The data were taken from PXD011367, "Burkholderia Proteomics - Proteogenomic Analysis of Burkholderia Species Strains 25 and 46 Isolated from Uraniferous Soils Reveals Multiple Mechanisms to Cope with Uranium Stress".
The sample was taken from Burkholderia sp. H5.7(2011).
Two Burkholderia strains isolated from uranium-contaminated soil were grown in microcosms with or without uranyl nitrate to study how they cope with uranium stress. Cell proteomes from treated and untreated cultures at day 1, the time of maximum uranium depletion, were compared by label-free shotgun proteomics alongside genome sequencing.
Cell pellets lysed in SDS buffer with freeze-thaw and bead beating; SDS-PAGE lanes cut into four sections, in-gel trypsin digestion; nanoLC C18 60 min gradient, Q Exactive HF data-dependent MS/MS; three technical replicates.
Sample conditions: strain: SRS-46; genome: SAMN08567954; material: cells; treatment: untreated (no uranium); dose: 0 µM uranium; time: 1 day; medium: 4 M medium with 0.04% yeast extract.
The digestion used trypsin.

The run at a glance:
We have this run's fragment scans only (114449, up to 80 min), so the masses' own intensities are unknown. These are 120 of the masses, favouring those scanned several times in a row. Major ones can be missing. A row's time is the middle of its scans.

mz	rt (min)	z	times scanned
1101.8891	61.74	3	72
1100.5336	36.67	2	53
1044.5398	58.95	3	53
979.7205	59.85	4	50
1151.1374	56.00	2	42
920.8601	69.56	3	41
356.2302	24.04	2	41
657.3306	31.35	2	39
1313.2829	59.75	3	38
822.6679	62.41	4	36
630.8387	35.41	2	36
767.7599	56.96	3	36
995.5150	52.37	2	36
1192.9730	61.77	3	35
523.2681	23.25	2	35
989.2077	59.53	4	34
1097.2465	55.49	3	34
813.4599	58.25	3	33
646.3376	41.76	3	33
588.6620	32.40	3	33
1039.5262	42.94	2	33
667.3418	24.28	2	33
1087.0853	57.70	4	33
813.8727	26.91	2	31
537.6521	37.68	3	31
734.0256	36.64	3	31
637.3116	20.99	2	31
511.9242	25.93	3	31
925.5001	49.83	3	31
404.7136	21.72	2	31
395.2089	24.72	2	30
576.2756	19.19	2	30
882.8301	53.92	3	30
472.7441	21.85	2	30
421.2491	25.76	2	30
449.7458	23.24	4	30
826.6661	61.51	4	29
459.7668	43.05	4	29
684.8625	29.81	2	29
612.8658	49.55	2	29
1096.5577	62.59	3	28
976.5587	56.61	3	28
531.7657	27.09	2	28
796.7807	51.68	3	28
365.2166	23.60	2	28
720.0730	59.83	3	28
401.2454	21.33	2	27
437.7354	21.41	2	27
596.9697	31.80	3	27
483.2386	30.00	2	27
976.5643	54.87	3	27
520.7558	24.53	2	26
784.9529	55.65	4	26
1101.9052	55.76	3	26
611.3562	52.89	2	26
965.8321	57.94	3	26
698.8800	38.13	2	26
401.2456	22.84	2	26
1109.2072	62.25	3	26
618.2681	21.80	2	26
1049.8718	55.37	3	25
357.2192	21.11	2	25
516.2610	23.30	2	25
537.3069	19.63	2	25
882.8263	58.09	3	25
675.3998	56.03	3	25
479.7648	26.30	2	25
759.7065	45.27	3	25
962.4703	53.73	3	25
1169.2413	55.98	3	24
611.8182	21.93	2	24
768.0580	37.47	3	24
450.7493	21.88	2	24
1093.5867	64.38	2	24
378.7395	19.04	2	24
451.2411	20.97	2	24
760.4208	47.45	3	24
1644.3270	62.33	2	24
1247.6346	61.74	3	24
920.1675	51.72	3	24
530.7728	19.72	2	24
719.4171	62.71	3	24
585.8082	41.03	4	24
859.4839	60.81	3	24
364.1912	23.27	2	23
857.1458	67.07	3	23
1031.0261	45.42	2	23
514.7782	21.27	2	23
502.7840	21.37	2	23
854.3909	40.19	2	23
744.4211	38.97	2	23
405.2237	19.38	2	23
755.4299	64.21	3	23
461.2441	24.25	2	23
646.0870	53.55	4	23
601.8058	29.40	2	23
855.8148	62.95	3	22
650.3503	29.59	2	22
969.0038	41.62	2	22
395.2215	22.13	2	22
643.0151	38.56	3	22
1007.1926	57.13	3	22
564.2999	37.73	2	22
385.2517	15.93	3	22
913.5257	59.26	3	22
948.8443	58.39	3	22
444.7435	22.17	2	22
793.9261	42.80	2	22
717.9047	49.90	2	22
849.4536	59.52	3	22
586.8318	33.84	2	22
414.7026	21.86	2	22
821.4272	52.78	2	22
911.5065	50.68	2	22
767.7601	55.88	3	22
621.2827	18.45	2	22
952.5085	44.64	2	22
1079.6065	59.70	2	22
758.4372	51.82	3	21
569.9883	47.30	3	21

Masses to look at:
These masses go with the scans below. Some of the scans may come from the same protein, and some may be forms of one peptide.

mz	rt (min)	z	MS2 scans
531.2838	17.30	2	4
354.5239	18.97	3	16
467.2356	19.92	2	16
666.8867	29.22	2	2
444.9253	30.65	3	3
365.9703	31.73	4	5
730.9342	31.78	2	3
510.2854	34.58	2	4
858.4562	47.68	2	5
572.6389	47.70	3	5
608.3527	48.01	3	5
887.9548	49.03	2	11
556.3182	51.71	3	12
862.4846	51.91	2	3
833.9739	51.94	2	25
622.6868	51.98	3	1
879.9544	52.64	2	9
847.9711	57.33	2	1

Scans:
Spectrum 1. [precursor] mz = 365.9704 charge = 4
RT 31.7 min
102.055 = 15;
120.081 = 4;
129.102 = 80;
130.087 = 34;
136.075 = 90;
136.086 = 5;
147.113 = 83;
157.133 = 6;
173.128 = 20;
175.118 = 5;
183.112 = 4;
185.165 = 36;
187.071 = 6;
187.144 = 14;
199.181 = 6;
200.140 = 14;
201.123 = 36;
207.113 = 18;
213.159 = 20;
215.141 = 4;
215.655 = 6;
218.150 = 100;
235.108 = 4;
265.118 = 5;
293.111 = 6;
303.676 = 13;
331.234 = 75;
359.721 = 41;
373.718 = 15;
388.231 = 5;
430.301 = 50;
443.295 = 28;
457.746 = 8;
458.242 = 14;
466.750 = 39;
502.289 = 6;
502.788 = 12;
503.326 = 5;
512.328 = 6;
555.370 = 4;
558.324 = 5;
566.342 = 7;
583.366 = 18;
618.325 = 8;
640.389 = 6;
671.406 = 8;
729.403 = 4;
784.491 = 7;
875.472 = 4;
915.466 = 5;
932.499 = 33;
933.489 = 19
Possible identities: {"KRVQAYEGVVIAK": "very strong, 99%"}
Protein: Large ribosomal subunit protein bL19 (rplS, A0A104HHL0, Burkholderia ubonensis)
Fragment matches: 147.113 [y1 +K], 218.150 [y2 +A], 331.234 [y3 +I], 430.301 [y4 +V], 215.655 [y4(2+)], 512.328 [b4], 583.366 [b5 +A], 373.718 [b6(2+) +Y], 875.472 [b7 +E], 932.499 [b8 +G], 466.750 [b8(2+)], 129.102 [y1-H2O], 130.087 [y1-NH3], 200.140 [y2-H2O], 201.123 [y2-NH3], 566.342 [b5-NH3], 729.403 [b6-NH3], 915.466 [b8-NH3], 457.746 [b8-H2O(2+)], 458.242 [b8-NH3(2+)], 555.370 [a5], 185.165 [int. VI-CO], 187.071 [int. EG], 207.113 [int. AY-CO], 213.159 [int. VI], 235.108 [int. AY], 265.118 [int. YE-CO], 293.111 [int. YE], 102.055 [imm. E], 136.075 [imm. Y]

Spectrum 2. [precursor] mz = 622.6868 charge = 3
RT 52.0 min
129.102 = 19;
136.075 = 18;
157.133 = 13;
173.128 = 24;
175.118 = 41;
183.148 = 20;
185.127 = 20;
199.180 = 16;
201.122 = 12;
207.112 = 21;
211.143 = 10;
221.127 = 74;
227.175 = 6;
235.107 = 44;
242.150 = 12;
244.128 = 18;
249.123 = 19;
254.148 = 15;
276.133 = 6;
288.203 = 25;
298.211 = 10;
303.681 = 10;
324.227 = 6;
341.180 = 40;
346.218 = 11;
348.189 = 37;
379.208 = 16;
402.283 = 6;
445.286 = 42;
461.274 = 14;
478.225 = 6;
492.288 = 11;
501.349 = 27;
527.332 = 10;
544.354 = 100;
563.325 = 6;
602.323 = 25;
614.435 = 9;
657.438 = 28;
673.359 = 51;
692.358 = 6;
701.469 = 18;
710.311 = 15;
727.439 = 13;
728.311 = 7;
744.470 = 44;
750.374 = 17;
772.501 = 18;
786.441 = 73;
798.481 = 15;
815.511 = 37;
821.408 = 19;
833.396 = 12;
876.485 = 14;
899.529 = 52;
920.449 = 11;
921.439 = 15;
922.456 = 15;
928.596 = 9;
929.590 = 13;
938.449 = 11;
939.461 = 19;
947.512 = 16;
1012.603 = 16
Possible identities: {"TFQTYSPLLASIVVK[Carbamyl]R": "strong, 90%"}
Protein: Large ribosomal subunit protein bL19 (rplS, A0A104HHL0, Burkholderia ubonensis)
Fragment matches: 175.118 [y1 +R], 346.218 [y2 +K[Carbamyl]], 445.286 [y3 +V], 544.354 [y4 +V], 657.438 [y5 +I], 744.470 [y6 +S], 815.511 [y7 +A], 928.596 [y8 +L], 249.123 [b2 +TF], 478.225 [b4 +QT], 728.311 [b6 +YS], 938.449 [b8 +PL], 527.332 [y4-NH3], 727.439 [y6-NH3], 798.481 [y7-NH3], 710.311 [b6-H2O], 920.449 [b8-H2O], 921.439 [b8-NH3], 221.127 [a2], 298.211 [int. LLA], 324.227 [int. PLL], 136.075 [imm. Y]

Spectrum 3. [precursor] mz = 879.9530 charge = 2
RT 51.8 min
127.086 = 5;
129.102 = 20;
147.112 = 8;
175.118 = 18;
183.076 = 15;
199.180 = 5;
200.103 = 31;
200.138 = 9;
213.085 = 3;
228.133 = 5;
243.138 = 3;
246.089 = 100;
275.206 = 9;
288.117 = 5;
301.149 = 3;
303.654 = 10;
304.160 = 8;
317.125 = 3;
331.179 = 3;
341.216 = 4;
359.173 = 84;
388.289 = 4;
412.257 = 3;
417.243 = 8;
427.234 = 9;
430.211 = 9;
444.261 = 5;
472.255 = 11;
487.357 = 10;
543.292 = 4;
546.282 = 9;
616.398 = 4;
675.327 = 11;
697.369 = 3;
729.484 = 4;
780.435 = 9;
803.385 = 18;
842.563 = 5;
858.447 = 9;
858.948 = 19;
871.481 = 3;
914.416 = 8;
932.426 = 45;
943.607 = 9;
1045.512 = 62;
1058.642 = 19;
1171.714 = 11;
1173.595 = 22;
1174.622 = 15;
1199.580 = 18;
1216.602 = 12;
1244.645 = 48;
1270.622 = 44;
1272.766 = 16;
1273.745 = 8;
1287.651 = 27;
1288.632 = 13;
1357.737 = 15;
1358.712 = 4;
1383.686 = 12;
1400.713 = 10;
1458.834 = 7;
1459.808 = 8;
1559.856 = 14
Possible identities: {"MNLIAK[Carbamyl]LEQEEIER": "strong, 90%"}
Protein: Large ribosomal subunit protein bL19 (rplS, A0A104HHL0, Burkholderia ubonensis)
Fragment matches: 175.118 [y1 +R], 304.160 [y2 +E], 417.243 [y3 +I], 546.282 [y4 +E], 675.327 [y5 +E], 803.385 [y6 +Q], 932.426 [y7 +E], 1045.512 [y8 +L], 1216.602 [y9 +K[Carbamyl]], 1287.651 [y10 +A], 246.089 [b2 +MN], 359.173 [b3 +L], 472.255 [b4 +I], 543.292 [b5 +A], 914.416 [y7-H2O], 1199.580 [y9-NH3], 1270.622 [y10-NH3], 697.369 [b6-NH3], 331.179 [a3], 444.261 [a4], 200.138 [int. NL-CO], 228.133 [int. NL], 341.216 [int. NLI], 412.257 [int. NLIA]

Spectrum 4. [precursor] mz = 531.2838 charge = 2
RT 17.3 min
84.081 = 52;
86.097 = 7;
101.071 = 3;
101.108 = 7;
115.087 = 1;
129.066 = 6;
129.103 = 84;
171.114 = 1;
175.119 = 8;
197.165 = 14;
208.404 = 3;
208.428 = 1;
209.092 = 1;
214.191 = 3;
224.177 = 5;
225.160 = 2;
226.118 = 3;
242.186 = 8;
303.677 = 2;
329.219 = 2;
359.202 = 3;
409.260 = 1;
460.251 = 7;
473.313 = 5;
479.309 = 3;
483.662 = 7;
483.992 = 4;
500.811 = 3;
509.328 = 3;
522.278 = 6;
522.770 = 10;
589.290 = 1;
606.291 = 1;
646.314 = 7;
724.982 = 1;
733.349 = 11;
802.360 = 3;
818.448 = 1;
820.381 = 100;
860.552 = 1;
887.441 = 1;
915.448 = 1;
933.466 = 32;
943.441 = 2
Possible identities: {"KISSGEGVER": "very strong, 99%"}
Protein: Large ribosomal subunit protein bL19 (rplS, A0A104HHL0, Burkholderia ubonensis)
Fragment matches: 175.119 [y1 +R], 460.251 [y4 +GVE], 589.290 [y5 +E], 646.314 [y6 +G], 733.349 [y7 +S], 820.381 [y8 +S], 933.466 [y9 +I], 242.186 [b2 +KI], 329.219 [b3 +S], 887.441 [b9], 915.448 [y9-H2O], 224.177 [b2-H2O], 225.160 [b2-NH3], 101.108 [a1], 214.191 [a2], 522.278 [prec-H2O(2+)], 522.770 [prec-NH3(2+)], 84.081 [imm. K-NH3], 86.097 [imm. L/I]

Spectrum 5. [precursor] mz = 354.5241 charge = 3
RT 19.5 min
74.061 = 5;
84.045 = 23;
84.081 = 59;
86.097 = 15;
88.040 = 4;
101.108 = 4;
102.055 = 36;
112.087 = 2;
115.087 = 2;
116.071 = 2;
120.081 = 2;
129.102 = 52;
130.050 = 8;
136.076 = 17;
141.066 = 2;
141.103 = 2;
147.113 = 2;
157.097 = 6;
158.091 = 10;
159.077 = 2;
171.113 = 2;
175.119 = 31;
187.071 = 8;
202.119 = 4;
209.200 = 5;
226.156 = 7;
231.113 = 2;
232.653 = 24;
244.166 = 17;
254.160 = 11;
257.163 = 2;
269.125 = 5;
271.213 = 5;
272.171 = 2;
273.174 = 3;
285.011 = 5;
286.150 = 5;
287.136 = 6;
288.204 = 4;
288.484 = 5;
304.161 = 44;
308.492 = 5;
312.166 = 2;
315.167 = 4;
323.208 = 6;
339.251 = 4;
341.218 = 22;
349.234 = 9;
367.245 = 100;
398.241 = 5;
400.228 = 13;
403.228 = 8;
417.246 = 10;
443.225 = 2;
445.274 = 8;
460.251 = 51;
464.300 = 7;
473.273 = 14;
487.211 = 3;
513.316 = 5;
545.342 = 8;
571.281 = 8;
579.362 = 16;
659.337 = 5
Possible identities: {"KISSGEGVER": "very strong, 99%"}
Protein: Large ribosomal subunit protein bL19 (rplS, A0A104HHL0, Burkholderia ubonensis)
Fragment matches: 175.119 [y1 +R], 304.161 [y2 +E], 403.228 [y3 +V], 202.119 [y3(2+)], 460.251 [y4 +G], 473.273 [b5], 659.337 [b7 +EG], 158.091 [y1-NH3], 286.150 [y2-H2O], 287.136 [y2-NH3], 443.225 [y4-NH3], 571.281 [y5-H2O], 398.241 [b4-H2O], 101.108 [a1], 445.274 [a5], 84.045 [imm. E-H2O], 84.081 [imm. K-NH3], 86.097 [imm. L/I], 102.055 [imm. E], 112.087 [imm. R-NH3]

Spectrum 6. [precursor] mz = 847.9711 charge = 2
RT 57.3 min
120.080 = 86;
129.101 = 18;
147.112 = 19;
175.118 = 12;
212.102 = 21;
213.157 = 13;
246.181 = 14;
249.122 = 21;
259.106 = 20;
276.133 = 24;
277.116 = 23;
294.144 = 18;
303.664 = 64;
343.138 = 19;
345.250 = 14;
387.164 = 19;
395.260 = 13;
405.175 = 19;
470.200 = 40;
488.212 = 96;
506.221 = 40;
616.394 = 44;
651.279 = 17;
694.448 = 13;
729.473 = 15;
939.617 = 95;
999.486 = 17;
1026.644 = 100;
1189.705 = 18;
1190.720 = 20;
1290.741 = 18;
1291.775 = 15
Possible identities: {"[Formyl]-TFQTYSPLLASIVVK": "moderate, 75%", "T[Formyl]FQTYSPLLASIVVK": "very weak, 15%"}
Protein: Large ribosomal subunit protein bL19 (rplS, A0A104HHL0, Burkholderia ubonensis)
Fragment matches, assuming the first: 147.112 [y1 +K], 246.181 [y2 +V], 345.250 [y3 +V], 616.394 [y6 +ASI], 729.473 [y7 +L], 939.617 [y9 +PL], 1026.644 [y10 +S], 1189.705 [y11 +Y], 1290.741 [y12 +T], 277.116 [b2 +[Formyl]-TF], 405.175 [b3 +Q], 506.221 [b4 +T], 129.101 [y1-H2O], 259.106 [b2-H2O], 387.164 [b3-H2O], 488.212 [b4-H2O], 651.279 [b5-H2O], 249.122 [a2], 213.157 [int. IV], 276.133 [int. FQ], 395.260 [int. PLLA], 120.080 [imm. F]

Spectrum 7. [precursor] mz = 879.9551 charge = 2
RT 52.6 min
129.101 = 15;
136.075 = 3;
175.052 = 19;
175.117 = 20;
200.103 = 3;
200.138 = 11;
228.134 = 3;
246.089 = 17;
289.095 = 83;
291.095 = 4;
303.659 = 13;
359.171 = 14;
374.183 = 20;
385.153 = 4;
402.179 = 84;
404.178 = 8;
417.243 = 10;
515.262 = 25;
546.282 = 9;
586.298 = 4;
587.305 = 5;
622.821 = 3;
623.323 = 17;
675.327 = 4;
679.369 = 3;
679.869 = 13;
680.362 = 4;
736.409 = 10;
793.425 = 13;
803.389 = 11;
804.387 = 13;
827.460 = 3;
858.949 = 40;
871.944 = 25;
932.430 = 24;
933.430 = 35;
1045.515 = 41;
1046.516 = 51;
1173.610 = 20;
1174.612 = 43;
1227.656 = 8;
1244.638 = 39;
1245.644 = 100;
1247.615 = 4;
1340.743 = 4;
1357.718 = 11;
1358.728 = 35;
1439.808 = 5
The same precursor as scan 3. A modification may sit on another residue here, which would move the fragments between the two sites. Shared peaks include scan 3's y1, y3, y4, y5, y6, y7 and y8.
Possible identities: {"[Carbamyl]-MNLIAKLEQEEIER": "strong, 85%"}
Protein: Large ribosomal subunit protein bL19 (rplS, A0A104HHL0, Burkholderia ubonensis)
Fragment matches: 175.117 [y1 +R], 417.243 [y3 +IE], 546.282 [y4 +E], 675.327 [y5 +E], 803.389 [y6 +Q], 932.430 [y7 +E], 1045.515 [y8 +L], 1173.610 [y9 +K], 587.305 [y9(2+)], 1244.638 [y10 +A], 622.821 [y10(2+)], 1357.718 [y11 +I], 679.369 [y11(2+)], 175.052 [b1 +[Carbamyl]-M], 289.095 [b2 +N], 402.179 [b3 +L], 515.262 [b4 +I], 586.298 [b5 +A], 385.153 [b3-NH3], 374.183 [a3], 200.138 [int. AK], 228.134 [int. NL], 1046.516 [y8 M+1]

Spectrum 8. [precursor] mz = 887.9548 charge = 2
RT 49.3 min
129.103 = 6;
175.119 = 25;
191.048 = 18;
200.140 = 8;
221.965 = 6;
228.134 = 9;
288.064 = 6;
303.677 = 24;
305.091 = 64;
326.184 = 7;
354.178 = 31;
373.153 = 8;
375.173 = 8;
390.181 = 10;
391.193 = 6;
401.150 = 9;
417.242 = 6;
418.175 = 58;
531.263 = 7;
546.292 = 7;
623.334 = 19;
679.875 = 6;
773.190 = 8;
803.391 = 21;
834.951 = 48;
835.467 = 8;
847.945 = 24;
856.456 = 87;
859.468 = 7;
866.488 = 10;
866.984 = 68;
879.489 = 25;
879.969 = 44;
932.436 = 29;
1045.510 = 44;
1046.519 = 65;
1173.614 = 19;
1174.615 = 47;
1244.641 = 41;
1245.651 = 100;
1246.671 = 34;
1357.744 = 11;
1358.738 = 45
Relative to scan 7, the neutral mass is about 16.00 Da heavier. Shared peaks include that scan's y3, y4, y6, y7, y8, y9, y10 and y11. Shifted by that mass: that scan's b1 to 191.048, b2 to 305.091, b3 to 418.175, b4 to 531.263.
Possible identities: {"[Carbamyl]-M[Oxidation]NLIAKLEQEEIER": "strong, 85%"}
Protein: Large ribosomal subunit protein bL19 (rplS, A0A104HHL0, Burkholderia ubonensis)
Fragment matches: 175.119 [y1 +R], 417.242 [y3 +IE], 546.292 [y4 +E], 803.391 [y6 +QE], 932.436 [y7 +E], 1045.510 [y8 +L], 1173.614 [y9 +K], 1244.641 [y10 +A], 1357.744 [y11 +I], 191.048 [b1 +[Carbamyl]-M[Oxidation]], 305.091 [b2 +N], 418.175 [b3 +L], 531.263 [b4 +I], 288.064 [b2-NH3], 354.178 [b3-CH4SO], 401.150 [b3-NH3], 390.181 [a3]

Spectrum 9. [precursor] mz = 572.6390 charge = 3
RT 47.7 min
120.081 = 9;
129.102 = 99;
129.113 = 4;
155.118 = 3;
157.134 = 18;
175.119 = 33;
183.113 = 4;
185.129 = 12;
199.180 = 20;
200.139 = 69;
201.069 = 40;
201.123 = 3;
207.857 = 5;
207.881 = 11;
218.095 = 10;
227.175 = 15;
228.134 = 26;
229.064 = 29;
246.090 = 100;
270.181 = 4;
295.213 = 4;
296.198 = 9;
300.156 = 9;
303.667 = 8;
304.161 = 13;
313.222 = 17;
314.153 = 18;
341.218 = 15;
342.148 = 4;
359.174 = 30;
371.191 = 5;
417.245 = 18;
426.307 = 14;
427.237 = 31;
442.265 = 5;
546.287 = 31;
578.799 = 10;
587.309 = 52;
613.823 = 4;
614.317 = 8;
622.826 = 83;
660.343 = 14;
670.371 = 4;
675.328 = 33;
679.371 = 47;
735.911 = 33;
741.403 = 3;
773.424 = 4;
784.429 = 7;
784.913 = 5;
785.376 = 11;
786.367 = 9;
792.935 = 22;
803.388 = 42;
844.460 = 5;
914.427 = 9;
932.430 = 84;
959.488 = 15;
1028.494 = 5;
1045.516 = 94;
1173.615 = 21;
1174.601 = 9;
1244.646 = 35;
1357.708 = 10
Compared with scan 3, this peptide measures about 43.00 Da lighter. Shared peaks include that scan's y1, y2, y3, y4, y5, y6, y7 and y8. Moved by the same mass: scan 3's y9 to 1173.615, y10 to 1244.646.
Possible identities: {"MNLIAKLEQEEIER": "very strong, 99%"}
Protein: Large ribosomal subunit protein bL19 (rplS, A0A104HHL0, Burkholderia ubonensis)
Fragment matches: 175.119 [y1 +R], 304.161 [y2 +E], 417.245 [y3 +I], 546.287 [y4 +E], 675.328 [y5 +E], 803.388 [y6 +Q], 932.430 [y7 +E], 1045.516 [y8 +L], 1173.615 [y9 +K], 587.309 [y9(2+)], 1244.646 [y10 +A], 622.826 [y10(2+)], 679.371 [y11(2+) +I], 735.911 [y12(2+) +L], 792.935 [y13(2+) +N], 246.090 [b2 +MN], 359.174 [b3 +L], 785.376 [y6-H2O], 786.367 [y6-NH3], 914.427 [y7-H2O], 1028.494 [y8-NH3], 578.799 [y9-NH3(2+)], 613.823 [y10-H2O(2+)], 614.317 [y10-NH3(2+)], 229.064 [b2-NH3], 342.148 [b3-NH3], 218.095 [a2], 157.134 [int. IA-CO], 185.129 [int. IA], 199.180 [int. LI-CO], 200.139 [int. AK], 227.175 [int. LI], 228.134 [int. NL], 313.222 [int. IAK], 341.218 [int. NLI], 371.191 [int. LEQ], 426.307 [int. LIAK], 442.265 [int. AKLE], 129.113 [imm. R]

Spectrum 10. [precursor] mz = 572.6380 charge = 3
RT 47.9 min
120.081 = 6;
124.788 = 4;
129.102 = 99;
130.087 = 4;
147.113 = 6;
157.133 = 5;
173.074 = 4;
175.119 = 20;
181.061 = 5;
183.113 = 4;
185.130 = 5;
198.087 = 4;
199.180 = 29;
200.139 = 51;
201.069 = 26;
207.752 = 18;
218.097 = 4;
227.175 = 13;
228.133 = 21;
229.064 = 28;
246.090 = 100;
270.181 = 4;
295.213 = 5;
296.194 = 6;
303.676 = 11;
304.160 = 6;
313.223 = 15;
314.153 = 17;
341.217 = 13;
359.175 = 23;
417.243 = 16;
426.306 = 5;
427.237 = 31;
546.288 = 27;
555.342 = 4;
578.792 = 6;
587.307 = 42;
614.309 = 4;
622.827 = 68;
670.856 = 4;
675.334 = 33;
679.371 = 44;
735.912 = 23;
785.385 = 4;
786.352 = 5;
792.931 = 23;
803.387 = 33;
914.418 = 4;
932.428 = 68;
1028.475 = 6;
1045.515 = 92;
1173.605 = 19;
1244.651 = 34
Same precursor as scan 9 and at about the same time. Recurring here: scan 9's y8, y9, y9(2+), y10, y10(2+), y11(2+), y12(2+) and y13(2+).
Possible identities: {"MNLIAKLEQEEIER": "very strong, 99%"}
Protein: Large ribosomal subunit protein bL19 (rplS, A0A104HHL0, Burkholderia ubonensis)
Fragment matches: 175.119 [y1 +R], 304.160 [y2 +E], 417.243 [y3 +I], 546.288 [y4 +E], 675.334 [y5 +E], 803.387 [y6 +Q], 932.428 [y7 +E], 1045.515 [y8 +L], 1173.605 [y9 +K], 587.307 [y9(2+)], 1244.651 [y10 +A], 622.827 [y10(2+)], 679.371 [y11(2+) +I], 735.912 [y12(2+) +L], 792.931 [y13(2+) +N], 246.090 [b2 +MN], 359.175 [b3 +L], 785.385 [y6-H2O], 786.352 [y6-NH3], 914.418 [y7-H2O], 1028.475 [y8-NH3], 578.792 [y9-NH3(2+)], 614.309 [y10-NH3(2+)], 670.856 [y11-NH3(2+)], 229.064 [b2-NH3], 218.097 [a2], 157.133 [int. IA-CO], 185.130 [int. IA], 199.180 [int. LI-CO], 200.139 [int. AK], 227.175 [int. LI], 228.133 [int. NL], 313.223 [int. IAK], 341.217 [int. NLI], 426.306 [int. LIAK]

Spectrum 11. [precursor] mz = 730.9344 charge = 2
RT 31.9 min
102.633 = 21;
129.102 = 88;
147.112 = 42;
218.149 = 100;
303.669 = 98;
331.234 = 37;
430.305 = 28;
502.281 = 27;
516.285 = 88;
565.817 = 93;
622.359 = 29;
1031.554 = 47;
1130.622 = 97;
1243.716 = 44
Same neutral mass as scan 1, in a different charge state and at about the same time. Shared peaks include scan 1's y1, y2, y3 and y4.
Possible identities: {"KRVQAYEGVVIAK": "strong, 90%"}
Protein: Large ribosomal subunit protein bL19 (rplS, A0A104HHL0, Burkholderia ubonensis)
Fragment matches: 147.112 [y1 +K], 218.149 [y2 +A], 331.234 [y3 +I], 430.305 [y4 +V], 1031.554 [b9], 516.285 [b9(2+)], 1130.622 [b10 +V], 565.817 [b10(2+)], 1243.716 [b11 +I], 622.359 [b11(2+)], 129.102 [y1-H2O]

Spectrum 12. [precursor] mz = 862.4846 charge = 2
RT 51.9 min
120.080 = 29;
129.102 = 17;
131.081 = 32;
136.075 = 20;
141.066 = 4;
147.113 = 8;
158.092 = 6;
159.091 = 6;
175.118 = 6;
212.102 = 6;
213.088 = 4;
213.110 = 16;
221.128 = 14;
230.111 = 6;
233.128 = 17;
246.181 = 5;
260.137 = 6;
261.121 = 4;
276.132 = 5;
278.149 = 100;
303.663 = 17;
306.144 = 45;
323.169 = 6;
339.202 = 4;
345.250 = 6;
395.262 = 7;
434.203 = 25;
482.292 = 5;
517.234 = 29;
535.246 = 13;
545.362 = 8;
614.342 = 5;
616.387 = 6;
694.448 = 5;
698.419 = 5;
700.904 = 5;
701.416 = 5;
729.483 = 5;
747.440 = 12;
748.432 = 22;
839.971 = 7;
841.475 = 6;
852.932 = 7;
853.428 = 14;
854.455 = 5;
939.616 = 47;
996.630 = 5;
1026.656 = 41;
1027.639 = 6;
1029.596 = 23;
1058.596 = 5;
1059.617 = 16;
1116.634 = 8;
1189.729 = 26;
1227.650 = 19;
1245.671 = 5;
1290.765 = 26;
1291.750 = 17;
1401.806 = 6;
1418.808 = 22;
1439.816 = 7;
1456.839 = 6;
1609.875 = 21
Possible identities: {"[Carbamidomethyl]-TFQTYSPLLASIVVK": "weak, 60%"}
Protein: Large ribosomal subunit protein bL19 (rplS, A0A104HHL0, Burkholderia ubonensis), if the peptide is right
Fragment matches: 147.113 [y1 +K], 246.181 [y2 +V], 345.250 [y3 +V], 545.362 [y5 +SI], 729.483 [y7 +LA], 939.616 [y9 +PL], 1026.656 [y10 +S], 1189.729 [y11 +Y], 1290.765 [y12 +T], 1418.808 [y13 +Q], 306.144 [b2 +[Carbamidomethyl]-TF], 434.203 [b3 +Q], 535.246 [b4 +T], 129.102 [y1-H2O], 1401.806 [y13-NH3], 700.904 [y13-H2O(2+)], 517.234 [b4-H2O], 131.081 [a1], 278.149 [a2], 212.102 [int. QT-H2O], 230.111 [int. QT], 276.132 [int. FQ], 395.262 [int. PLLA], 120.080 [imm. F], 136.075 [imm. Y]

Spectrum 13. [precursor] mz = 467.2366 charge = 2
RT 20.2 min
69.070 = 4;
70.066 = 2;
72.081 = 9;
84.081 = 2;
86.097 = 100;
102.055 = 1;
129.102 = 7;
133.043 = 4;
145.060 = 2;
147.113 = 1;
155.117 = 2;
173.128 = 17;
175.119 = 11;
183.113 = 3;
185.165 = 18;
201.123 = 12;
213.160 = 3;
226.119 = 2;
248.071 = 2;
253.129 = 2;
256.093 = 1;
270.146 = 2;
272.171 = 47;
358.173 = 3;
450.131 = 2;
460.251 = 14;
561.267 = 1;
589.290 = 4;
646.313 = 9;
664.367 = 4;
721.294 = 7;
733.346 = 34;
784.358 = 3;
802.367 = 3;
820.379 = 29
Relative to scan 4, the neutral mass is about 128.09 Da lighter. Shared peaks include that scan's y1, y4, y5, y6, y7 and y8. Moved by the same mass: scan 4's b3 to 201.123 (b2 here).
Possible identities: {"ISSGEGVER": "very strong, 99%"}
Protein: Large ribosomal subunit protein bL19 (rplS, A0A104HHL0, Burkholderia ubonensis)
Fragment matches: 175.119 [y1 +R], 460.251 [y4 +GVE], 589.290 [y5 +E], 646.313 [y6 +G], 733.346 [y7 +S], 820.379 [y8 +S], 201.123 [b2 +IS], 358.173 [y7-H2O(2+)], 802.367 [y8-H2O], 183.113 [b2-H2O], 270.146 [b3-H2O], 173.128 [a2], 145.060 [int. SG], 72.081 [imm. V], 86.097 [imm. L/I], 102.055 [imm. E]

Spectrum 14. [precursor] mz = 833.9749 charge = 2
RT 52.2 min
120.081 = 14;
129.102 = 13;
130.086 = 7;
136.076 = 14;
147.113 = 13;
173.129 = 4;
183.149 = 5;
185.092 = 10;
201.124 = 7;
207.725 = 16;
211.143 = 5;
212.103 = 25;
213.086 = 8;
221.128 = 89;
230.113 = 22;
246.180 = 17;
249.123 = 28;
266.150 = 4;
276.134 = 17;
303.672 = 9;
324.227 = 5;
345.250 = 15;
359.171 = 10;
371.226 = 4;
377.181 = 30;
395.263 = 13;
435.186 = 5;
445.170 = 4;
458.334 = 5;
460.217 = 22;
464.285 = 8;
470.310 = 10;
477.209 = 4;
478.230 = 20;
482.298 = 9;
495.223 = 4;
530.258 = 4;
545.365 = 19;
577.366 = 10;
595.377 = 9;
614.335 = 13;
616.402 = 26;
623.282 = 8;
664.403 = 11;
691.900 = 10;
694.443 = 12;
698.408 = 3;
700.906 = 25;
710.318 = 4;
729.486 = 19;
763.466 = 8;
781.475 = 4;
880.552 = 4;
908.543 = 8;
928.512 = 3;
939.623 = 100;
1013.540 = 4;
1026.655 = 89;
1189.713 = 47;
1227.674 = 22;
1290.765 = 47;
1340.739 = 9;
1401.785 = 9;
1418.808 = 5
Relative to scan 2, the neutral mass is about 199.10 Da lighter. Shared peaks include that scan's b2 and b4. Moved by the same mass: scan 2's y2 to 147.113 (y1 here), y3 to 246.180 (y2 here), y4 to 345.250 (y3 here), y5 to 458.334 (y4 here), y6 to 545.365 (y5 here).
Possible identities: {"TFQTYSPLLASIVVK": "very strong, 99%"}
Protein: Large ribosomal subunit protein bL19 (rplS, A0A104HHL0, Burkholderia ubonensis)
Fragment matches: 147.113 [y1 +K], 246.180 [y2 +V], 345.250 [y3 +V], 458.334 [y4 +I], 545.365 [y5 +S], 616.402 [y6 +A], 729.486 [y7 +L], 939.623 [y9 +PL], 470.310 [y9(2+)], 1026.655 [y10 +S], 1189.713 [y11 +Y], 1290.765 [y12 +T], 249.123 [b2 +TF], 377.181 [b3 +Q], 478.230 [b4 +T], 129.102 [y1-H2O], 130.086 [y1-NH3], 1401.785 [y13-NH3], 700.906 [y13-H2O(2+)], 359.171 [b3-H2O], 460.217 [b4-H2O], 623.282 [b5-H2O], 710.318 [b6-H2O], 221.128 [a2], 173.129 [int. SI-CO], 183.149 [int. PL-CO], 185.092 [int. SP], 201.124 [int. SI], 211.143 [int. PL], 212.103 [int. QT-H2O], 230.113 [int. QT], 276.134 [int. FQ], 324.227 [int. PLL], 371.226 [int. ASIV], 395.263 [int. PLLA], 482.298 [int. PLLAS], 595.377 [int. PLLASI], 120.081 [imm. F], 136.076 [imm. Y]

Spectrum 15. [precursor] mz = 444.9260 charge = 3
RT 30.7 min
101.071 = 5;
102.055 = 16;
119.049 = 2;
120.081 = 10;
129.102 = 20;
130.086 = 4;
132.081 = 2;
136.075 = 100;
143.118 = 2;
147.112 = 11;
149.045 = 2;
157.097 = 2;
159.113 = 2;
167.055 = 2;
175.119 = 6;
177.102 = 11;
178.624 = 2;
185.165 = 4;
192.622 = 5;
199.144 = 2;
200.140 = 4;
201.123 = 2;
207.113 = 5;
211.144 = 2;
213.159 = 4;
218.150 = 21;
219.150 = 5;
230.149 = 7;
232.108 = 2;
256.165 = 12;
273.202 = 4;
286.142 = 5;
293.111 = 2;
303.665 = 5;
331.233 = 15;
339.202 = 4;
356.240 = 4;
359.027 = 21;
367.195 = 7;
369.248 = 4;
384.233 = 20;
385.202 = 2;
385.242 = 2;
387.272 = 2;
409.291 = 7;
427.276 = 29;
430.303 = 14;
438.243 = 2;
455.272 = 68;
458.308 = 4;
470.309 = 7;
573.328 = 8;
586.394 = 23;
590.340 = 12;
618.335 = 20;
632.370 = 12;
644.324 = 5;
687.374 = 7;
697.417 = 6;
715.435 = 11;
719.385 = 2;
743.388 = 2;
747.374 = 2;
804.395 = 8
Compared with scan 1, this peptide measures about 128.10 Da lighter. Recurring here: scan 1's y1, y2, y3 and y4. Moved by the same mass: that scan's b4 to 384.233 (b3 here), b5 to 455.272 (b4 here), b7 to 747.374 (b6 here), b8 to 804.395 (b7 here).
Possible identities: {"RVQAYEGVVIAK": "very strong, 99%"}
Protein: Large ribosomal subunit protein bL19 (rplS, A0A104HHL0, Burkholderia ubonensis)
Fragment matches: 147.112 [y1 +K], 218.150 [y2 +A], 331.233 [y3 +I], 430.303 [y4 +V], 586.394 [y6 +GV], 715.435 [y7 +E], 384.233 [b3 +RVQ], 192.622 [b3(2+)], 455.272 [b4 +A], 618.335 [b5 +Y], 747.374 [b6 +E], 804.395 [b7 +G], 129.102 [y1-H2O], 130.086 [y1-NH3], 200.140 [y2-H2O], 201.123 [y2-NH3], 697.417 [y7-H2O], 120.081 [b2-NH3(2+)], 438.243 [b4-NH3], 356.240 [a3], 427.276 [a4], 590.340 [a5], 719.385 [a6], 157.097 [int. GV], 185.165 [int. VI-CO], 199.144 [int. VV], 213.159 [int. VI], 256.165 [int. GVV], 286.142 [int. EGV], 293.111 [int. YE], 369.248 [int. GVVI], 101.071 [imm. Q], 102.055 [imm. E], 136.075 [imm. Y]

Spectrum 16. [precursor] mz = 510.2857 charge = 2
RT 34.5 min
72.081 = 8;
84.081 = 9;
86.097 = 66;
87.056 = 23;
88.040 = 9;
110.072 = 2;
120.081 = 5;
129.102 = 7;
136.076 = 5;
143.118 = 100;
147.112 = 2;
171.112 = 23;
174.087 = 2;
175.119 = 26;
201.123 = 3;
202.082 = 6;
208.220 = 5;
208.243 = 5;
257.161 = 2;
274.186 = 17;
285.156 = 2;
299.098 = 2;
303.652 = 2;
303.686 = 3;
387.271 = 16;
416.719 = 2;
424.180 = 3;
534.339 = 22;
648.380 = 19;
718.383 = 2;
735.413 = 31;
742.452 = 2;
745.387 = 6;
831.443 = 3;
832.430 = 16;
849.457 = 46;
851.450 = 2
Possible identities: {"GLNSNFIVR": "very strong, 99%"}
Protein: a variant or close relative of Large ribosomal subunit protein bL19 (rplS, A0A104HHL0, Burkholderia ubonensis)
Fragment matches: 175.119 [y1 +R], 274.186 [y2 +V], 387.271 [y3 +I], 534.339 [y4 +F], 648.380 [y5 +N], 735.413 [y6 +S], 849.457 [y7 +N], 171.112 [b2 +GL], 285.156 [b3 +N], 718.383 [y6-NH3], 831.443 [y7-H2O], 832.430 [y7-NH3], 416.719 [y7-NH3(2+)], 143.118 [a2], 257.161 [a3], 174.087 [int. NS-CO], 202.082 [int. NS], 72.081 [imm. V], 86.097 [imm. L/I], 87.056 [imm. N], 120.081 [imm. F]

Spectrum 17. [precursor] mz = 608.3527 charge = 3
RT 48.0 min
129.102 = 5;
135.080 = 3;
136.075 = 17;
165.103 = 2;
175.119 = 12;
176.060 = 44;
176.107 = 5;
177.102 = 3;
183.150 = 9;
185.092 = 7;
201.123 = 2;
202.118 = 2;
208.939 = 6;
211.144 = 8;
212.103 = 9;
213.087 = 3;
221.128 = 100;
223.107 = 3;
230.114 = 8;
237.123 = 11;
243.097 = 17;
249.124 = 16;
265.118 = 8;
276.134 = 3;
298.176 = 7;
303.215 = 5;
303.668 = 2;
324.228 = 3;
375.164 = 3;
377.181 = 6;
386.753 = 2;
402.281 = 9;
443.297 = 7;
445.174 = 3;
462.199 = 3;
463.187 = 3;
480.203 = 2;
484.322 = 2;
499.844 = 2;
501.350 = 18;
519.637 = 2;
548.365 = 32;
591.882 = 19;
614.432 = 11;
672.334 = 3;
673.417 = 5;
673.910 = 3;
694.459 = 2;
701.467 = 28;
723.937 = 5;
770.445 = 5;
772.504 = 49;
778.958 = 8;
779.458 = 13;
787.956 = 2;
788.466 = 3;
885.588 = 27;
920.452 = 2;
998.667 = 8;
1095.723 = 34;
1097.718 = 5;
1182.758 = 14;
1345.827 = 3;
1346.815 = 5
Relative to scan 2, the neutral mass is about 43.00 Da lighter. The peaks in common include that scan's b2 and y1. Moved by the same mass: that scan's y2 to 303.215, y3 to 402.281, y4 to 501.350, y5 to 614.432, y6 to 701.467.
Possible identities: {"TFQTYSPLLASIVVKR": "very strong, 99%"}
Protein: Large ribosomal subunit protein bL19 (rplS, A0A104HHL0, Burkholderia ubonensis)
Fragment matches: 175.119 [y1 +R], 303.215 [y2 +K], 402.281 [y3 +V], 501.350 [y4 +V], 614.432 [y5 +I], 701.467 [y6 +S], 772.504 [y7 +A], 386.753 [y7(2+)], 885.588 [y8 +L], 443.297 [y8(2+)], 998.667 [y9 +L], 499.844 [y9(2+)], 1095.723 [y10 +P], 548.365 [y10(2+)], 1182.758 [y11 +S], 591.882 [y11(2+)], 1345.827 [y12 +Y], 673.417 [y12(2+)], 723.937 [y13(2+) +T], 249.124 [b2 +TF], 377.181 [b3 +Q], 484.322 [y4-NH3], 778.958 [y14-H2O(2+)], 779.458 [y14-NH3(2+)], 920.452 [b8-H2O], 221.128 [a2], 183.150 [int. PL-CO], 185.092 [int. SP], 201.123 [int. SI], 202.118 [int. QT-CO], 211.144 [int. PL], 212.103 [int. QT-H2O], 230.114 [int. QT], 237.123 [int. TY-CO], 265.118 [int. TY], 276.134 [int. FQ], 298.176 [int. SPL], 324.228 [int. PLL], 136.075 [imm. Y]

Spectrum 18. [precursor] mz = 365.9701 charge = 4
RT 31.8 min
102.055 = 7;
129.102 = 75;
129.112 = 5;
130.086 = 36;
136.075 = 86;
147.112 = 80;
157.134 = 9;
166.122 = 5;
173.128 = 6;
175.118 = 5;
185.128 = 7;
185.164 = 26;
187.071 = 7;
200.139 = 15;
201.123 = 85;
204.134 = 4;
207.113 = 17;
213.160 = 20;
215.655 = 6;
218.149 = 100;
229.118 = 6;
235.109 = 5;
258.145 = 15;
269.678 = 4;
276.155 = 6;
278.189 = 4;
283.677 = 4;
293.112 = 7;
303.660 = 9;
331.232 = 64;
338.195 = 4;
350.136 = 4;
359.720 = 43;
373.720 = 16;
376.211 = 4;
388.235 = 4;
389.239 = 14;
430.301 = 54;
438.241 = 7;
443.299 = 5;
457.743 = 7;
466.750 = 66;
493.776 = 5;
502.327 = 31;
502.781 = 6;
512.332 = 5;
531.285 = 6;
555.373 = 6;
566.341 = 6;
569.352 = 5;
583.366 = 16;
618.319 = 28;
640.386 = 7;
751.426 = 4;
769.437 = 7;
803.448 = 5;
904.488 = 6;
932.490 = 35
Same precursor as scan 1 and at about the same time. Shared peaks include scan 1's b6(2+), b8, b8(2+), y1, y2, y3, y4 and y4(2+).
Possible identities: {"KRVQAYEGVVIAK": "very strong, 99%"}
Protein: Large ribosomal subunit protein bL19 (rplS, A0A104HHL0, Burkholderia ubonensis)
Fragment matches: 147.112 [y1 +K], 218.149 [y2 +A], 331.232 [y3 +I], 166.122 [y3(2+)], 430.301 [y4 +V], 215.655 [y4(2+)], 512.332 [b4], 583.366 [b5 +A], 373.720 [b6(2+) +Y], 438.241 [b7(2+) +E], 932.490 [b8 +G], 466.750 [b8(2+)], 129.102 [y1-H2O], 130.086 [y1-NH3], 200.139 [y2-H2O], 201.123 [y2-NH3], 566.341 [b5-NH3], 283.677 [b5-NH3(2+)], 457.743 [b8-H2O(2+)], 555.373 [a5], 157.134 [int. IA-CO], 185.128 [int. IA], 185.164 [int. VI-CO], 187.071 [int. EG], 207.113 [int. AY-CO], 213.160 [int. VI], 235.109 [int. AY], 293.112 [int. YE], 350.136 [int. YEG], 102.055 [imm. E], 129.112 [imm. R], 136.075 [imm. Y]

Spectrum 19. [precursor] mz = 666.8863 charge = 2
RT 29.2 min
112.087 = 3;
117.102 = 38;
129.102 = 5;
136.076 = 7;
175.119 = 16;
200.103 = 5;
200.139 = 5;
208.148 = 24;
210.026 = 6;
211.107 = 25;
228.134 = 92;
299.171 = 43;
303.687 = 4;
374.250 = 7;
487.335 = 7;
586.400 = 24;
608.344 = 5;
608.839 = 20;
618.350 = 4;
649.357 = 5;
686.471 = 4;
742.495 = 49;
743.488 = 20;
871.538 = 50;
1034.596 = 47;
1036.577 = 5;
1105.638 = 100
Possible identities: {"VQAYEGVVIAKR": "very strong, 99%"}
Protein: Large ribosomal subunit protein bL19 (rplS, A0A104HHL0, Burkholderia ubonensis)
Fragment matches: 175.119 [y1 +R], 374.250 [y3 +AK], 487.335 [y4 +I], 586.400 [y5 +V], 742.495 [y7 +GV], 871.538 [y8 +E], 1034.596 [y9 +Y], 1105.638 [y10 +A], 228.134 [b2 +VQ], 299.171 [b3 +A], 608.344 [y11-H2O(2+)], 608.839 [y11-NH3(2+)], 211.107 [b2-NH3], 200.139 [a2], 200.103 [int. QA], 112.087 [imm. R-NH3], 136.076 [imm. Y]

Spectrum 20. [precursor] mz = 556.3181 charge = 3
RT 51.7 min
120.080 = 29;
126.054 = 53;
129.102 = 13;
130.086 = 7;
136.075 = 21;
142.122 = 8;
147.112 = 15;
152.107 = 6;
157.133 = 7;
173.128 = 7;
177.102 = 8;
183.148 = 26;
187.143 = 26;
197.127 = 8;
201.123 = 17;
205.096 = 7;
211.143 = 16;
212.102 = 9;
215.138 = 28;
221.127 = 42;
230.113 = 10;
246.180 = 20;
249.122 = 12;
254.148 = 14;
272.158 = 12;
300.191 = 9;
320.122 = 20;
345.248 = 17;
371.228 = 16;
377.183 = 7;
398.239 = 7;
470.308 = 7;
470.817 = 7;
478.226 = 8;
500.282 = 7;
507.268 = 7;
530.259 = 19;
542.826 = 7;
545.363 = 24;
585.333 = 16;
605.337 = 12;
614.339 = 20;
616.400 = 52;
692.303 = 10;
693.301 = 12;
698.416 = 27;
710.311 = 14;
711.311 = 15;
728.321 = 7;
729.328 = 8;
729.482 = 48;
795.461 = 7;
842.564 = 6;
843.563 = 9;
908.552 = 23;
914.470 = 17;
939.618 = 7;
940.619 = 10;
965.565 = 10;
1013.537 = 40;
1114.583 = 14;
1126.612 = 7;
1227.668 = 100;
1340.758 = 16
Same neutral mass as scan 14, in a different charge state and at about the same time. Recurring here: that scan's y1, y2, y3, y5, y6, y7, y9 and y9(2+).
Possible identities: {"TFQTYSPLLASIVVK": "very strong, 99%"}
Protein: Large ribosomal subunit protein bL19 (rplS, A0A104HHL0, Burkholderia ubonensis)
Fragment matches: 147.112 [y1 +K], 246.180 [y2 +V], 345.248 [y3 +V], 173.128 [y3(2+)], 545.363 [y5 +SI], 616.400 [y6 +A], 729.482 [y7 +L], 842.564 [y8 +L], 939.618 [y9 +P], 470.308 [y9(2+)], 249.122 [b2 +TF], 377.183 [b3 +Q], 478.226 [b4 +T], 728.321 [b6 +YS], 129.102 [y1-H2O], 130.086 [y1-NH3], 300.191 [y6-NH3(2+)], 710.311 [b6-H2O], 221.127 [a2], 254.148 [int. LAS-H2O], 272.158 [int. LAS], 371.228 [int. ASIV], 120.080 [imm. F], 136.075 [imm. Y]

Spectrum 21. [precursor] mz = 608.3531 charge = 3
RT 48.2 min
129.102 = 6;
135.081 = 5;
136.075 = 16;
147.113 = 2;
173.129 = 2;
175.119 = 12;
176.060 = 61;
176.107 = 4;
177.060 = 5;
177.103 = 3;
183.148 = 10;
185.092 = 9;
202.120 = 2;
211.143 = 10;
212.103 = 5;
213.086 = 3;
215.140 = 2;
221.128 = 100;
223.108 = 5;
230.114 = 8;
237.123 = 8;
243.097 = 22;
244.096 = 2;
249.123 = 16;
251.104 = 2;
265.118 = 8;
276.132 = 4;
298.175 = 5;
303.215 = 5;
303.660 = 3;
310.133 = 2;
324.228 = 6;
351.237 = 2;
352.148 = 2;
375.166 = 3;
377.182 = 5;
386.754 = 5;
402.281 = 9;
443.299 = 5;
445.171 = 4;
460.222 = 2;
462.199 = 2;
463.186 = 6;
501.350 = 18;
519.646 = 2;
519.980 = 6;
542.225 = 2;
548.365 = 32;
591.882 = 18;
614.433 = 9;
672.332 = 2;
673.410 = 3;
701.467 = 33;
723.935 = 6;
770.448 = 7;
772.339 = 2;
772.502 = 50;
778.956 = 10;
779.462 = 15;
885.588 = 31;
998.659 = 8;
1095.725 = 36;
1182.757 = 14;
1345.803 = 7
The same precursor as scan 17 and at about the same time. Recurring here: that scan's y8(2+), y10, y10(2+), y11, y11(2+), y12, y12(2+) and y13(2+).
Possible identities: {"TFQTYSPLLASIVVKR": "very strong, 99%"}
Protein: Large ribosomal subunit protein bL19 (rplS, A0A104HHL0, Burkholderia ubonensis)
Fragment matches: 175.119 [y1 +R], 303.215 [y2 +K], 402.281 [y3 +V], 501.350 [y4 +V], 614.433 [y5 +I], 701.467 [y6 +S], 351.237 [y6(2+)], 772.502 [y7 +A], 386.754 [y7(2+)], 885.588 [y8 +L], 443.299 [y8(2+)], 1095.725 [y10 +PL], 548.365 [y10(2+)], 1182.757 [y11 +S], 591.882 [y11(2+)], 1345.803 [y12 +Y], 673.410 [y12(2+)], 723.935 [y13(2+) +T], 249.123 [b2 +TF], 377.182 [b3 +Q], 778.956 [y14-H2O(2+)], 779.462 [y14-NH3(2+)], 460.222 [b4-H2O], 221.128 [a2], 183.148 [int. PL-CO], 185.092 [int. SP], 202.120 [int. QT-CO], 211.143 [int. PL], 212.103 [int. QT-H2O], 223.108 [int. YS-CO], 230.114 [int. QT], 237.123 [int. TY-CO], 251.104 [int. YS], 265.118 [int. TY], 276.132 [int. FQ], 298.175 [int. SPL], 324.228 [int. PLL], 352.148 [int. TYS], 136.075 [imm. Y]

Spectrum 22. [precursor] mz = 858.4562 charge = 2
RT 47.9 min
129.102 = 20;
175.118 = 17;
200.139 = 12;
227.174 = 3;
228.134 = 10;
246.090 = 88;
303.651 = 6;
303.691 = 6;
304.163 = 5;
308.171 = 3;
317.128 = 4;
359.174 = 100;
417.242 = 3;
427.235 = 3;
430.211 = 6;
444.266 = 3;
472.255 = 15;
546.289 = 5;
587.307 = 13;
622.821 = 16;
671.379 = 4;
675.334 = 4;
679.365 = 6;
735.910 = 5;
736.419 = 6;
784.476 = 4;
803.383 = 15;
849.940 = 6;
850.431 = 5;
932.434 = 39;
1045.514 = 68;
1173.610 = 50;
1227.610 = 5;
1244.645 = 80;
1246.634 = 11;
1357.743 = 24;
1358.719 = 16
The same neutral mass as scan 9, in a different charge state and at about the same time. Shared peaks include scan 9's y7, y8, y9, y9(2+), y10, y10(2+), y11(2+) and y12(2+).
Possible identities: {"MNLIAKLEQEEIER": "very strong, 99%"}
Protein: Large ribosomal subunit protein bL19 (rplS, A0A104HHL0, Burkholderia ubonensis)
Fragment matches: 175.118 [y1 +R], 304.163 [y2 +E], 417.242 [y3 +I], 546.289 [y4 +E], 675.334 [y5 +E], 803.383 [y6 +Q], 932.434 [y7 +E], 1045.514 [y8 +L], 1173.610 [y9 +K], 587.307 [y9(2+)], 1244.645 [y10 +A], 622.821 [y10(2+)], 1357.743 [y11 +I], 679.365 [y11(2+)], 735.910 [y12(2+) +L], 246.090 [b2 +MN], 359.174 [b3 +L], 472.255 [b4 +I], 671.379 [b6 +AK], 784.476 [b7 +L], 1227.610 [y10-NH3], 444.266 [a4], 849.940 [prec-NH3(2+)], 200.139 [int. AK], 227.174 [int. LI], 228.134 [int. NL]

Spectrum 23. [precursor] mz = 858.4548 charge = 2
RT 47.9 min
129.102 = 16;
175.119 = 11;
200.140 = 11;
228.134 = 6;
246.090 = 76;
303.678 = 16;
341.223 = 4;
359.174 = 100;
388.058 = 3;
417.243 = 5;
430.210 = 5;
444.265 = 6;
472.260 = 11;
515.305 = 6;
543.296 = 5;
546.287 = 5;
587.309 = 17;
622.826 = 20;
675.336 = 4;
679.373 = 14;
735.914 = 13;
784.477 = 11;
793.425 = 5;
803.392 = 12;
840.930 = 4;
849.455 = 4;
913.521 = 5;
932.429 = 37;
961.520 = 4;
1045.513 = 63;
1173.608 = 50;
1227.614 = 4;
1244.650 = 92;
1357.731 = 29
The same neutral mass as scan 9, in a different charge state and at about the same time. Shared peaks include scan 9's y7, y8, y9, y9(2+), y10, y10(2+), y11(2+) and y12(2+).
Possible identities: {"MNLIAKLEQEEIER": "very strong, 99%"}
Protein: Large ribosomal subunit protein bL19 (rplS, A0A104HHL0, Burkholderia ubonensis)
Fragment matches: 175.119 [y1 +R], 417.243 [y3 +IE], 546.287 [y4 +E], 675.336 [y5 +E], 803.392 [y6 +Q], 932.429 [y7 +E], 1045.513 [y8 +L], 1173.608 [y9 +K], 587.309 [y9(2+)], 1244.650 [y10 +A], 622.826 [y10(2+)], 1357.731 [y11 +I], 679.373 [y11(2+)], 735.914 [y12(2+) +L], 246.090 [b2 +MN], 359.174 [b3 +L], 472.260 [b4 +I], 543.296 [b5 +A], 784.477 [b7 +KL], 913.521 [b8 +E], 1227.614 [y10-NH3], 444.265 [a4], 515.305 [a5], 849.455 [prec-H2O(2+)], 200.140 [int. AK], 228.134 [int. NL]

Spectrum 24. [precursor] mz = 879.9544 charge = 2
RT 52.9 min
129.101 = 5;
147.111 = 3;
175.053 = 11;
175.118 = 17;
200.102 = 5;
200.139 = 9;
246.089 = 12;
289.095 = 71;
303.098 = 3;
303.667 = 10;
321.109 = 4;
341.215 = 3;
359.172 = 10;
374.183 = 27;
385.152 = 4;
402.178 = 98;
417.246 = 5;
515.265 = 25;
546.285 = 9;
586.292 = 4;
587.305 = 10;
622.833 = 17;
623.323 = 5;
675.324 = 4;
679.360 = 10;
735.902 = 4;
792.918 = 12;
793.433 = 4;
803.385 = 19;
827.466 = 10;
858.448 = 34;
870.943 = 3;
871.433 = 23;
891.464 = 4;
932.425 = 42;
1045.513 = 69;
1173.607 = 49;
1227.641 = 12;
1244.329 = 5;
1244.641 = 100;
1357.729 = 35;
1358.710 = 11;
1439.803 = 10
Same precursor as scan 7 and at about the same time. Shared peaks include scan 7's y7, y8, y9, y9(2+), y10, y10(2+), y11 and y11(2+).
Possible identities: {"[Carbamyl]-MNLIAKLEQEEIER": "strong, 90%"}
Protein: Large ribosomal subunit protein bL19 (rplS, A0A104HHL0, Burkholderia ubonensis)
Fragment matches: 175.118 [y1 +R], 417.246 [y3 +IE], 546.285 [y4 +E], 675.324 [y5 +E], 803.385 [y6 +Q], 932.425 [y7 +E], 1045.513 [y8 +L], 1173.607 [y9 +K], 587.305 [y9(2+)], 1244.641 [y10 +A], 622.833 [y10(2+)], 1357.729 [y11 +I], 679.360 [y11(2+)], 735.902 [y12(2+) +L], 792.918 [y13(2+) +N], 175.053 [b1 +[Carbamyl]-M], 289.095 [b2 +N], 402.178 [b3 +L], 515.265 [b4 +I], 586.292 [b5 +A], 827.466 [b7 +KL], 1227.641 [y10-NH3], 385.152 [b3-NH3], 374.183 [a3], 870.943 [prec-H2O(2+)], 871.433 [prec-NH3(2+)], 200.139 [int. AK], 341.215 [int. NLI]

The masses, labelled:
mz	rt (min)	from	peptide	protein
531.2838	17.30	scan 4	KISSGEGVER	rplS
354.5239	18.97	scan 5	KISSGEGVER	rplS
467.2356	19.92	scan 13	ISSGEGVER	rplS
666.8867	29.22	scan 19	VQAYEGVVIAKR	rplS
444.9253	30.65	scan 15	RVQAYEGVVIAK	rplS
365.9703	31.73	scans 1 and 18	KRVQAYEGVVIAK	rplS
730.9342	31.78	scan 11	KRVQAYEGVVIAK	rplS
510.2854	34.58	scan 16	GLNSNFIVR	a variant or close relative of rplS
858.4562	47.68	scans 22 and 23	MNLIAKLEQEEIER	rplS
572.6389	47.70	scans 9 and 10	MNLIAKLEQEEIER	rplS
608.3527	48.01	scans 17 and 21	TFQTYSPLLASIVVKR	rplS
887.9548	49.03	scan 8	[Carbamyl]-M[Oxidation]NLIAKLEQEEIER	rplS
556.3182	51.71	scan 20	TFQTYSPLLASIVVK	rplS
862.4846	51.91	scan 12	[Carbamidomethyl]-TFQTYSPLLASIVVK (uncertain)	rplS, if the peptide is right
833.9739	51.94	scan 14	TFQTYSPLLASIVVK	rplS
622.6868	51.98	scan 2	TFQTYSPLLASIVVK[Carbamyl]R	rplS
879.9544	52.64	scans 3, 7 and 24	MNLIAK[Carbamyl]LEQEEIER	rplS
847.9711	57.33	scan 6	[Formyl]-TFQTYSPLLASIVVK (site uncertain)	rplS

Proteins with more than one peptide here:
- Scans 1, 2, 3, 4, 5, 6, 7, 8, 9, 10, 11, 13, 14, 15, 16, 17, 18, 19, 20, 21, 22, 23 and 24: 9 peptides of Large ribosomal subunit protein bL19 (rplS, A0A104HHL0, Burkholderia ubonensis) or of its close relatives. Scan 12 may belong here too.